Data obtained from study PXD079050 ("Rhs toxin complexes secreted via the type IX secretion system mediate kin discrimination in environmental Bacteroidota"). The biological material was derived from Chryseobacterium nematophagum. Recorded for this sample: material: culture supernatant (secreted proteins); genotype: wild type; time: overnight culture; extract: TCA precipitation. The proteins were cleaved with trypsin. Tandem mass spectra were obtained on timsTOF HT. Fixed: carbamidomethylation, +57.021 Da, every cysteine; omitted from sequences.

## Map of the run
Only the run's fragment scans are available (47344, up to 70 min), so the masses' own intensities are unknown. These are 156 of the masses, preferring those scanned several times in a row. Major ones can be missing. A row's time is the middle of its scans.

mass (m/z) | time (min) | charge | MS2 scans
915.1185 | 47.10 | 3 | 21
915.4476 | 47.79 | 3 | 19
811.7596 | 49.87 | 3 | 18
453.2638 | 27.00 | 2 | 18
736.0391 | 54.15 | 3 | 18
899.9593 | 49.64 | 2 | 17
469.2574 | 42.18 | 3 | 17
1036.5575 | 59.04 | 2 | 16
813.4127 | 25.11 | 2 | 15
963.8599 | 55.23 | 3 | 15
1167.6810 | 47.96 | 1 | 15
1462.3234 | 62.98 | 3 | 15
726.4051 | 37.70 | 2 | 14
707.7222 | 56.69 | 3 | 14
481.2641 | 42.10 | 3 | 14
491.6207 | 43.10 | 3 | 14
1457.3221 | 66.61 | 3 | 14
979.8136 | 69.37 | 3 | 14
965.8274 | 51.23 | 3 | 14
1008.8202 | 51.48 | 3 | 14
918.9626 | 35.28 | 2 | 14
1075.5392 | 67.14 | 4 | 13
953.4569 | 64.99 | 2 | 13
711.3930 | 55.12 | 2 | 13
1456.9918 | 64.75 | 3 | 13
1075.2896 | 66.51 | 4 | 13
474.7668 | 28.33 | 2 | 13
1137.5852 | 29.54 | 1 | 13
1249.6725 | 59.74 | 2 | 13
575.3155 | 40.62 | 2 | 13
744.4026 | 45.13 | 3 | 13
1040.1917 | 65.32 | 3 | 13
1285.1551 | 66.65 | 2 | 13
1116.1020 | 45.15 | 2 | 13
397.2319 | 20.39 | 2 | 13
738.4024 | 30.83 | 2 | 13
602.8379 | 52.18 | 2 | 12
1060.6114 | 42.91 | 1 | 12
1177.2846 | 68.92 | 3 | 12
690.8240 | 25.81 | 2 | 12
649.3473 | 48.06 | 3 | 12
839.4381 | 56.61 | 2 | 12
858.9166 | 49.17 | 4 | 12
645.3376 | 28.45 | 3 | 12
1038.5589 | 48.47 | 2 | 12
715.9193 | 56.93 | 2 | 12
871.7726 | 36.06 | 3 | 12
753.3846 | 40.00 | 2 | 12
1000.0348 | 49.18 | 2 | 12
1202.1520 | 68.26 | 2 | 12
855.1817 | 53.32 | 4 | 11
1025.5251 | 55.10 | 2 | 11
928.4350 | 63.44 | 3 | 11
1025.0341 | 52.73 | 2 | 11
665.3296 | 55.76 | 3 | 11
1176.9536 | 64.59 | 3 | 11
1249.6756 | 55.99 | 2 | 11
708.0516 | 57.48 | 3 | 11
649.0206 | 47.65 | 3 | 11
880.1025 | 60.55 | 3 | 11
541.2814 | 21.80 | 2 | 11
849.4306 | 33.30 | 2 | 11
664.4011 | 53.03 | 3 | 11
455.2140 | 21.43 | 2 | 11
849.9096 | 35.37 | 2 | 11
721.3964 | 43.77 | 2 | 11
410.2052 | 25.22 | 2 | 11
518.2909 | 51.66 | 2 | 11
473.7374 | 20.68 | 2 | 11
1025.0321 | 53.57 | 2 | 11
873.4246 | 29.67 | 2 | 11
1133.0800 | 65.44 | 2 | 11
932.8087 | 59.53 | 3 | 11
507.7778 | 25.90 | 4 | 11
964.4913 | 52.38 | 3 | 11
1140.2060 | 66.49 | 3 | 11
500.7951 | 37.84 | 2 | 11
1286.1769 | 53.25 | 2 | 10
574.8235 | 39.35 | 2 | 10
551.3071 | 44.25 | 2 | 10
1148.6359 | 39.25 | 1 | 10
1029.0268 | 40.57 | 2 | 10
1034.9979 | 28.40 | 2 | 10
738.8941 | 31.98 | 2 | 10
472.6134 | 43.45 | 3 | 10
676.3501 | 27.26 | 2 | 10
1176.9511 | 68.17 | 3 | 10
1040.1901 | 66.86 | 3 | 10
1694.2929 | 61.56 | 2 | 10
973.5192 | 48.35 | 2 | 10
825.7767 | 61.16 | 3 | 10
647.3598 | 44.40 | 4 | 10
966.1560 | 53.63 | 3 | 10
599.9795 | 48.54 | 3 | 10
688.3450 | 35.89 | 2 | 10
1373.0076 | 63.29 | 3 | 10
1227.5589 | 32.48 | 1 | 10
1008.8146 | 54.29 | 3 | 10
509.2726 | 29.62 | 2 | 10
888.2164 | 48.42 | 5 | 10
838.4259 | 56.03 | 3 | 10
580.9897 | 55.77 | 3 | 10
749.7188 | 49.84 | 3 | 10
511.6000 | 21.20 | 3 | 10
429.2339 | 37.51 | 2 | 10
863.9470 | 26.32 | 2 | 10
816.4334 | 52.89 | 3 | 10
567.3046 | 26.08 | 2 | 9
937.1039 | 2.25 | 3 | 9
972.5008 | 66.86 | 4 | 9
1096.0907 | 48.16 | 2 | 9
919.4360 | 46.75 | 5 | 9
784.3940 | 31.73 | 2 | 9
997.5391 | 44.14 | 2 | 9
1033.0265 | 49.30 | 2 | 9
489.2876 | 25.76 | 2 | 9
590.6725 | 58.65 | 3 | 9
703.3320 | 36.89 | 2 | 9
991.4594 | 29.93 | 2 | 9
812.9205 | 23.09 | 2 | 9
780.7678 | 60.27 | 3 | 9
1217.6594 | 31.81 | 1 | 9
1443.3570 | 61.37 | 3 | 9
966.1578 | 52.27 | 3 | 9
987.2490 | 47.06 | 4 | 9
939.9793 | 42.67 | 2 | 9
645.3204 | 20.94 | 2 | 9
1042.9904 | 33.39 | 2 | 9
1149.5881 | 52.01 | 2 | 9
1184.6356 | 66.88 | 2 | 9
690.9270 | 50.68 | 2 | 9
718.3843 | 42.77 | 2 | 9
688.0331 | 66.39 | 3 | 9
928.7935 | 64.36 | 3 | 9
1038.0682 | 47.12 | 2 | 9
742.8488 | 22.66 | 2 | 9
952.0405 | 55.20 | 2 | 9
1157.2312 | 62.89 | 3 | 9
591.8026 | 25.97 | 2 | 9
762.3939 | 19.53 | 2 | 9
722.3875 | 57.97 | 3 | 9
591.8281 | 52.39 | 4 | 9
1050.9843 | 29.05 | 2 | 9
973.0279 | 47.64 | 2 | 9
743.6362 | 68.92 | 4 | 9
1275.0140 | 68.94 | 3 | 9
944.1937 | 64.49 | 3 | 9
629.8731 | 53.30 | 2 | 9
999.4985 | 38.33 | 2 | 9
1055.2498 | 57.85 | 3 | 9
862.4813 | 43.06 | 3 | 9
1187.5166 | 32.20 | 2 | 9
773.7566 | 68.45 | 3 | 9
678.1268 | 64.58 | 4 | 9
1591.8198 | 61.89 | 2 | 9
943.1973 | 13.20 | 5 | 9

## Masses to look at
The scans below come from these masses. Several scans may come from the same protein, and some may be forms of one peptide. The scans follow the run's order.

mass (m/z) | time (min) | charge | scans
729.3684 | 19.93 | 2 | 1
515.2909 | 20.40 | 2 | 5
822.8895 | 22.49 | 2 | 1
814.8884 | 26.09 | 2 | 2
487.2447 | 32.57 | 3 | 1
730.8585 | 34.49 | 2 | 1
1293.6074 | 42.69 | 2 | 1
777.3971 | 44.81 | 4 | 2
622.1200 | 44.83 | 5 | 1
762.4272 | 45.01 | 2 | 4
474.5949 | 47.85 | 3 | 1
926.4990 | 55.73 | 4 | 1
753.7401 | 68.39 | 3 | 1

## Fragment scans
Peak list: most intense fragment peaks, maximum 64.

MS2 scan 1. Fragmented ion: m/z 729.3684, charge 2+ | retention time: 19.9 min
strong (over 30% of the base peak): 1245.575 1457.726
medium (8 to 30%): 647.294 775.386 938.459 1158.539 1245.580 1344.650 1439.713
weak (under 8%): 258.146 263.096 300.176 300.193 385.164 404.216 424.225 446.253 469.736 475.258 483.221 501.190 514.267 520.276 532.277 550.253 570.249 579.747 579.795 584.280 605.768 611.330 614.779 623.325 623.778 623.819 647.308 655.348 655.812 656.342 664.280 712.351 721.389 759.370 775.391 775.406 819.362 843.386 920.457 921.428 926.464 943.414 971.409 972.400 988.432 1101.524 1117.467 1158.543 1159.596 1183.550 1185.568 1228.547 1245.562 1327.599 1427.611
Possible sequences:
  LVSGYYKDQEQK (99%)
Source protein: Aminotransferase class I/II-fold pyridoxal phosphate-dependent enzyme (D1632_11585, A0A3M7L8D9)
Explained peaks:
- 258.15: y2-17
- 300.19: b3
- 404.22: y3
- 469.74: y7(2+)
- 514.27: y4-18
- 520.28: b5
- 532.28: y4
- 614.78: y10-17(2+)
- 647.29: y5
- 647.31: b11-18(2+)
- 775.39: y6
- 920.46: y7-18
- 921.43: y7-17
- 926.46: b8
- 938.46: y7
- 1101.52: y8
- 1158.54: y9
- 1183.55: b10
- 1228.55: y10-17
- 1245.58: y10
- 1344.65: y11
- 1457.73: parent

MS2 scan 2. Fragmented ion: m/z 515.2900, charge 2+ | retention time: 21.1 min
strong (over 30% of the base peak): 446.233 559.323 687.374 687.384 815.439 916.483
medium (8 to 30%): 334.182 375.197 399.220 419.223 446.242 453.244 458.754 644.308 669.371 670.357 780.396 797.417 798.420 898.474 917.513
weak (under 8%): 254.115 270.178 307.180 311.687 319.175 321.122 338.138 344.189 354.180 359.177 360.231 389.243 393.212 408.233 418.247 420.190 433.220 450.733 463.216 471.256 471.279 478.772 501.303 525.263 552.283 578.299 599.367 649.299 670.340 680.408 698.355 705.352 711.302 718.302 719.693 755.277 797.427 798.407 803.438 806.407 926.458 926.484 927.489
Possible sequences:
  ITQQIAEAR (99%)
Source protein: Transcription elongation factor GreA (greA, A0A3M7LEQ0)
Explained peaks:
- 344.19: y6(2+)
- 375.20: y3
- 399.22: y7-18(2+)
- 446.23: y4
- 453.24: b4-18
- 458.75: y8(2+)
- 471.26: b4
- 559.32: y5
- 669.37: y6-18
- 670.36: y6-17
- 687.37: y6
- 797.43: y7-18
- 798.41: y7-17
- 815.44: y7
- 898.47: y8-18
- 916.48: y8

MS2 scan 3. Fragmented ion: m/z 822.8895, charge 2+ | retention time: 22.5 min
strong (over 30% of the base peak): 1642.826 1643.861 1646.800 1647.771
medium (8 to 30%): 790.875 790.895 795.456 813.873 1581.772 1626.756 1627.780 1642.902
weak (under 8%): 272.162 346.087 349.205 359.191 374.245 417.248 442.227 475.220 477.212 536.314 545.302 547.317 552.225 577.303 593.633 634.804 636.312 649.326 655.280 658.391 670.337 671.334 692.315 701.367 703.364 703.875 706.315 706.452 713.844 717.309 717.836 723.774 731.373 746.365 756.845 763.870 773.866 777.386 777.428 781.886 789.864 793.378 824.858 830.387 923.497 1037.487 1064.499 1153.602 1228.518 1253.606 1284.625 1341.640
Possible sequences:
  AM[+15.9949]SGETEQHLQLER (90%)
Source protein: Aminotransferase class I/II-fold pyridoxal phosphate-dependent enzyme (D1632_11585, A0A3M7L8D9)
Explained peaks:
- 417.25: y3
- 545.30: y4
- 577.30: y9(2+)
- 658.39: y5
- 670.34: y11(2+)
- 713.84: y12(2+)
- 777.43: y6-18
- 795.46: y6
- 813.87: parent-18(2+)
- 923.50: y7
- 1153.60: y9
- 1228.52: b11

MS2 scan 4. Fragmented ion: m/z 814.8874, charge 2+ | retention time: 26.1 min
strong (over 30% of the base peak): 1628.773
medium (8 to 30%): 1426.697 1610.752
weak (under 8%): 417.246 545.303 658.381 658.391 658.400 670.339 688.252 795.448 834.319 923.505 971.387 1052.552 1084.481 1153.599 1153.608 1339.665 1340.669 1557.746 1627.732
Compared with scan 3, the neutral mass is about 16.00 Da lighter. Shared peaks include scan 3's y3, y4, y5, y6, y7, y9 and y11(2+).
Possible sequences:
  AMSGETEQHLQLER (99%)
Source protein: Aminotransferase class I/II-fold pyridoxal phosphate-dependent enzyme (D1632_11585, A0A3M7L8D9)
Explained peaks:
- 417.25: y3
- 545.30: y4
- 658.39: y5
- 670.34: y11(2+)
- 688.25: b7-18
- 795.45: y6
- 834.32: b8
- 923.51: y7
- 971.39: b9
- 1052.55: y8
- 1084.48: b10
- 1153.60: y9
- 1339.67: y11
- 1426.70: y12
- 1557.75: y13
- 1628.77: parent

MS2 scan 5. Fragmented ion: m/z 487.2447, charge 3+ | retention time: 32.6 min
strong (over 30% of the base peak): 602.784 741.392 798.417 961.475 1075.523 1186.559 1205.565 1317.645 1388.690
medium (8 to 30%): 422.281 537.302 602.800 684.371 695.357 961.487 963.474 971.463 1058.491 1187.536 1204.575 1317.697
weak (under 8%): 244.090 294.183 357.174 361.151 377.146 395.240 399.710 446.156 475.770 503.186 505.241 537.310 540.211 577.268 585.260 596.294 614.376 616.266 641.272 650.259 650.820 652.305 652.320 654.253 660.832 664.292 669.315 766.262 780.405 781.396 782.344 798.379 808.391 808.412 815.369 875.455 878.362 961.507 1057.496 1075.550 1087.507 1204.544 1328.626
Possible sequences:
  AAIENYGGFDKFK (99%)
Source protein: Superoxide dismutase (D1632_03205, A0A3M7LE33)
Explained peaks:
- 244.09: int(EN)
- 294.18: y2
- 357.17: int(IEN)
- 377.15: int(GGFD)
- 399.71: y7(2+)
- 422.28: y3
- 537.30: y4
- 602.78: y10(2+)
- 650.82: y11-17(2+)
- 684.37: y5
- 741.39: y6
- 780.41: y7-18
- 781.40: y7-17
- 798.42: y7
- 961.48: y8
- 1058.49: y9-17
- 1075.52: y9
- 1186.56: y10-18
- 1187.54: y10-17
- 1204.58: y10
- 1317.65: y11
- 1388.69: y12

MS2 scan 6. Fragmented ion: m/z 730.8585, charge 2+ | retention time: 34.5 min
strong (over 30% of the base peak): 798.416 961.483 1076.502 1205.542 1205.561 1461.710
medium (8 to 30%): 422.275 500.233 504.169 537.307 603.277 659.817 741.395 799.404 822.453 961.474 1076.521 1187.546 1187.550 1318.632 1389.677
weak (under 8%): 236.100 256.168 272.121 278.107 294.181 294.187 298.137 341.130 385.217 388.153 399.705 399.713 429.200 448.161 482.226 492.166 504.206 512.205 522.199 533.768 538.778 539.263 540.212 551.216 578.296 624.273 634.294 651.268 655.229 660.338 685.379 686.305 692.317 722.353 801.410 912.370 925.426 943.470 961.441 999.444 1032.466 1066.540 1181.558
Compared with scan 5, the neutral mass is about 0.99 Da heavier. The peaks in common include that scan's y2, y3, y4, y6, y7, y7(2+) and y8. Moved by the same mass, divided by the ion's charge: scan 5's y9 to 1076.50, y10 to 1205.54, y10(2+) to 603.28, y11 to 1318.63, y12 to 1389.68.
Possible sequences:
  AAIEN[+0.9840]YGGFDKFK (99%)
Source protein: Superoxide dismutase (D1632_03205, A0A3M7LE33)
Explained peaks:
- 256.17: b3
- 294.18: y2
- 399.71: y7(2+)
- 422.28: y3
- 429.20: int(AIEN[+0.9840])
- 482.23: b5-18
- 500.23: b5
- 537.31: y4
- 603.28: y10(2+)
- 659.82: y11(2+)
- 722.35: parent-17(2+)
- 741.40: y6
- 798.42: y7
- 943.47: y8-18
- 961.47: y8
- 1076.50: y9
- 1187.55: y10-18
- 1205.54: y10
- 1318.63: y11
- 1389.68: y12

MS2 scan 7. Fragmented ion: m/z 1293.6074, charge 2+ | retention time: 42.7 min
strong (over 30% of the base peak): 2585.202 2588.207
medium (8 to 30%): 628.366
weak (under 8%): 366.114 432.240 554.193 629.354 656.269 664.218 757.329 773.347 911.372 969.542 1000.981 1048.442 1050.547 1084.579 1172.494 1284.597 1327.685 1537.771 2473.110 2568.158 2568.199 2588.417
Possible sequences:
  NNDGSVSVSSTPNQDNPLMPVADVK picked at isotope +1 (30%)
  NNDGSVSVSSTPNQDN[+0.9840]PLMPVADVK (20%)
Source protein: Superoxide dismutase (D1632_03205, A0A3M7LE33), if the peptide is right
Explained peaks for the leading candidate:
- 432.24: y4
- 628.37: y6
- 656.27: b7-18
- 773.35: b8
- 969.54: y9
- 1048.44: b11
- 1284.60: parent-17(2+)
- 1537.77: y14
- 2585.20: parent

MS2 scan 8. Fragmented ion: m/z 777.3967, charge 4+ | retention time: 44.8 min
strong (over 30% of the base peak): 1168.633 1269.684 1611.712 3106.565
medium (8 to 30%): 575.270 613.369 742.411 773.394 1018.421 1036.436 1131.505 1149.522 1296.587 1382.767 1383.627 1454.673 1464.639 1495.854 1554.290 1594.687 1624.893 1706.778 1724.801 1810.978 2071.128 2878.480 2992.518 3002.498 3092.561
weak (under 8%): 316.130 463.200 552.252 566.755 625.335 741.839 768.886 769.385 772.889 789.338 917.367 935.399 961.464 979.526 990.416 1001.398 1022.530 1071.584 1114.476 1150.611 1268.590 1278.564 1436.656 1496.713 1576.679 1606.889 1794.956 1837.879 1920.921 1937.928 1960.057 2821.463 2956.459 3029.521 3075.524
Possible sequences:
  NNGGGHFNHTLFWEILTPGGSKEPVGNVK (99%)
Source protein: Superoxide dismutase (D1632_03205, A0A3M7LE33)
Explained peaks:
- 316.13: int(WE)
- 463.20: int(FWE)
- 566.76: b11-17(2+)
- 575.27: b11(2+)
- 613.37: y6
- 741.84: b13(2+)
- 742.41: y7
- 772.89: parent-18(4+)
- 961.46: b17-17(2+)
- 979.53: y18(2+)
- 1018.42: b10-18
- 1036.44: b10
- 1071.58: y11
- 1131.51: b11-18
- 1149.52: b11
- 1168.63: y12
- 1268.59: a12
- 1269.68: y13
- 1296.59: b12
- 1382.77: y14
- 1495.85: y15
- 1594.69: b14-17
- 1606.89: y16-18
- 1611.71: b14
- 1624.89: y16
- 1706.78: b15-18
- 1724.80: b15
- 1810.98: y17
- 1837.88: b16
- 1920.92: b17-18
- 2071.13: y19
- 2821.46: y26
- 2878.48: y27
- 2992.52: y28
- 3106.57: parent

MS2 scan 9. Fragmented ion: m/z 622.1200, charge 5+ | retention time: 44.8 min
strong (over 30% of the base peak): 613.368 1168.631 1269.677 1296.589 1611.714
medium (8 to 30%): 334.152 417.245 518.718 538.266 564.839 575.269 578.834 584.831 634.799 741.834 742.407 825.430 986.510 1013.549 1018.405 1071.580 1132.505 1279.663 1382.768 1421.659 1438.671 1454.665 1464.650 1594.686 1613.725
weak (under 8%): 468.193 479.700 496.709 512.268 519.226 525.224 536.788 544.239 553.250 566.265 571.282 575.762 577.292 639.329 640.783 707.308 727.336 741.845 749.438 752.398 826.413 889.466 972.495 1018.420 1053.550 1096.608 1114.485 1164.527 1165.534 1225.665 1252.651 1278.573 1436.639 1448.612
The same neutral mass as scan 8, at another charge and at about the same time. The peaks in common include scan 8's b13(2+), b14, y6, y7, y11, y12, y13 and y14.
Possible sequences:
  NNGGGHFNHTLFWEILTPGGSKEPVGNVK (90%)
Source protein: Superoxide dismutase (D1632_03205, A0A3M7LE33)
Explained peaks:
- 334.15: int(FW)
- 417.25: y4
- 468.19: b9(2+)
- 518.72: b10(2+)
- 566.27: b11-18(2+)
- 575.27: b11(2+)
- 584.83: y12(2+)
- 613.37: y6
- 741.83: b13(2+)
- 742.41: y7
- 1018.42: b10-18
- 1053.55: y11-18
- 1071.58: y11
- 1132.51: b11-17
- 1168.63: y12
- 1252.65: y13-17
- 1269.68: y13
- 1278.57: b12-18
- 1296.59: b12
- 1382.77: y14
- 1464.65: b13-18
- 1594.69: b14-17
- 1611.71: b14

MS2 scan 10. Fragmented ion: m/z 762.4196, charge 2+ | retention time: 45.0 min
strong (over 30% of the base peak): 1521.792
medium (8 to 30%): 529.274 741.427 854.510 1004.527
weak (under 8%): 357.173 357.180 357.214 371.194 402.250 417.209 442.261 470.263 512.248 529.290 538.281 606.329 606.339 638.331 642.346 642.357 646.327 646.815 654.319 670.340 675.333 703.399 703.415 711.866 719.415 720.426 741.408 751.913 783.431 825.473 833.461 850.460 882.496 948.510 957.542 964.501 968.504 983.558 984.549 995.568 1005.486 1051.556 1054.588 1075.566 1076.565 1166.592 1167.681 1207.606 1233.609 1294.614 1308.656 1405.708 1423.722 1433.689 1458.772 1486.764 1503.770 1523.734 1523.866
Possible sequences:
  AVGEIAEIVLPNGNK (99%)
Source protein: Transcription elongation factor GreA (greA, A0A3M7LEQ0)
Explained peaks:
- 357.18: b4
- 371.19: int(GEIA)
- 470.26: b5
- 512.25: y5-17
- 529.27: y5
- 642.35: a7
- 642.36: y6
- 670.34: b7
- 741.43: y7
- 783.43: b8
- 854.51: y8
- 882.50: b9
- 983.56: y9
- 995.57: b10
- 1054.59: y10
- 1167.68: y11

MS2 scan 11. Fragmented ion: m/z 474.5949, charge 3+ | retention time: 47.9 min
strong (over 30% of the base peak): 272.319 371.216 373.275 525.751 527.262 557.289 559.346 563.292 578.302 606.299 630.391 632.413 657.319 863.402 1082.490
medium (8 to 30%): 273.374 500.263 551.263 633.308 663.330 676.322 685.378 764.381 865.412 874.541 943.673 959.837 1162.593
Possible sequences:
  TRFGSGWAWLIK (90%)
Source protein: Superoxide dismutase (D1632_03205, A0A3M7LE33)
Explained peaks:
- 373.28: y3
- 500.26: y9-18(2+)
- 559.35: y4
- 578.30: a6
- 606.30: b6
- 630.39: y5
- 863.40: b8
- 1162.59: b10

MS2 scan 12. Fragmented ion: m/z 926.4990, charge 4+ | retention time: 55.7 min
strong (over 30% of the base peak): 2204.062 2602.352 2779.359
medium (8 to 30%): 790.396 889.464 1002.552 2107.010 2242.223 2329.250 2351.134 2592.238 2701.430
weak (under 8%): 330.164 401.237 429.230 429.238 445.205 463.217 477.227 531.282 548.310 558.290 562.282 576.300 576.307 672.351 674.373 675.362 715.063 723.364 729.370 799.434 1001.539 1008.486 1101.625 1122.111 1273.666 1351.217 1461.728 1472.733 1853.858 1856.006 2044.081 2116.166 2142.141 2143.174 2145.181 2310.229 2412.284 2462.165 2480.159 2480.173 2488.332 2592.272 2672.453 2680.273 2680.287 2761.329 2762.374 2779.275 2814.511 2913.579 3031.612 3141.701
Possible sequences:
  INNLLSSDKLTIAHIHTGDVVSTGDVLVDLVDNSK (90%)
Source protein: CHRD domain-containing protein (D1632_07480, A0A3M7L9P7)
Explained peaks:
- 445.21: y4-18
- 463.22: y4
- 562.28: y5
- 675.36: y6
- 715.06: b20(3+)
- 790.40: y7
- 889.46: y8
- 1002.55: y9
- 1101.63: y10
- 1273.67: y12
- 1351.22: b26(2+)
- 1461.73: y14
- 2044.08: b19
- 2143.17: b20
- 2242.22: b21
- 2329.25: b22
- 2412.28: b23-18
- 2602.35: b25
- 2701.43: b26
- 2814.51: b27
- 2913.58: b28
- 3031.61: y29-17
- 3141.70: b30
Another precursor seems to contribute: VSLEFPPTPIHQYFNGIDHFYTR, charge 3, m/z 926.79; its peaks: b4 429.24, b5 576.31, y5 723.36, y8 1008.49, y21 2592.27

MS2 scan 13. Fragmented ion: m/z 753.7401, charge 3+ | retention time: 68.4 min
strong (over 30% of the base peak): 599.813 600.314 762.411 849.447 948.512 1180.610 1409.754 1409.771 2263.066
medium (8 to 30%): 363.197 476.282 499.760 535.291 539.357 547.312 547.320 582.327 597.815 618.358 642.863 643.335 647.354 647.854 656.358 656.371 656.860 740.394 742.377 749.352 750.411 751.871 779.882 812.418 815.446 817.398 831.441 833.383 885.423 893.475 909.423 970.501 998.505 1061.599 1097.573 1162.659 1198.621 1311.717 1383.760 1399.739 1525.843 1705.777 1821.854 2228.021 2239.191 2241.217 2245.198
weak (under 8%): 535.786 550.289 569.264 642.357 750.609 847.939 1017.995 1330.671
Possible sequences:
  WREGLGGEIVTLVSGSAALSTR (99%)
Source protein: Long-chain fatty acid--CoA ligase (D1631_13105, A0A3M7TGV2)
Explained peaks:
- 363.20: y3
- 476.28: y4
- 499.76: b9(2+)
- 547.32: y5
- 599.81: b11(2+)
- 600.31: b11(2+) 13C
- 618.36: y6
- 647.35: b12-18(2+)
- 647.85: b12-17(2+)
- 656.36: b12(2+)
- 656.86: b12(2+) 13C
- 740.39: b14-18(2+)
- 762.41: y8
- 812.42: b16-18(2+)
- 831.44: y9-18
- 847.94: b17-18(2+)
- 849.45: y9
- 885.42: b8
- 948.51: y10
- 998.51: b9
- 1061.60: y11
- 1097.57: b10
- 1162.66: y12
- 1180.61: b11-18
- 1198.62: b11
- 1311.72: b12

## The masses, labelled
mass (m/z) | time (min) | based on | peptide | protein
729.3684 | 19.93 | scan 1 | LVSGYYKDQEQK | Aminotransferase class I/II-fold pyridoxal phosphate-dependent enzyme (A0A3M7L8D9)
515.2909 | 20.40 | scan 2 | ITQQIAEAR | greA
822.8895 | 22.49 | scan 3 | AM[+15.9949]SGETEQHLQLER | Aminotransferase class I/II-fold pyridoxal phosphate-dependent enzyme (A0A3M7L8D9)
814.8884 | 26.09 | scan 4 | AMSGETEQHLQLER | Aminotransferase class I/II-fold pyridoxal phosphate-dependent enzyme (A0A3M7L8D9)
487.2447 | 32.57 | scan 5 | AAIENYGGFDKFK | Superoxide dismutase (A0A3M7LE33)
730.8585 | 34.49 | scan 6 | AAIEN[+0.9840]YGGFDKFK | Superoxide dismutase (A0A3M7LE33)
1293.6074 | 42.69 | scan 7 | NNDGSVSVSSTPNQDNPLMPVADVK picked at isotope +1 (only a guess) | Superoxide dismutase (A0A3M7LE33), if the peptide is right
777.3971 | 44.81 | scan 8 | NNGGGHFNHTLFWEILTPGGSKEPVGNVK | Superoxide dismutase (A0A3M7LE33)
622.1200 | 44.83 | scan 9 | NNGGGHFNHTLFWEILTPGGSKEPVGNVK | Superoxide dismutase (A0A3M7LE33)
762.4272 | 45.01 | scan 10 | AVGEIAEIVLPNGNK | greA
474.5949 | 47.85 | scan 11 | TRFGSGWAWLIK | Superoxide dismutase (A0A3M7LE33)
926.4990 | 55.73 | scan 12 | INNLLSSDKLTIAHIHTGDVVSTGDVLVDLVDNSK | CHRD domain-containing protein (A0A3M7L9P7)
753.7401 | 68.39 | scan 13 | WREGLGGEIVTLVSGSAALSTR | Long-chain fatty acid--CoA ligase (A0A3M7TGV2)

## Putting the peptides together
- Scans 1, 3 and 4: 2 peptides of Aminotransferase class I/II-fold pyridoxal phosphate-dependent enzyme (D1632_11585, A0A3M7L8D9). These scans cover residues 84-97 and 401-412 of its 424 residues.
- Scans 2 and 10: 2 peptides of Transcription elongation factor GreA (greA, A0A3M7LEQ0). These scans cover residues 28-36 and 132-146 of its 156 residues.
- Scans 5, 6, 8, 9 and 11: 3 peptides of Superoxide dismutase (D1632_03205, A0A3M7LE33). These scans cover residues 68-109 and 118-129 of its 198 residues. Scan 7 may belong here too.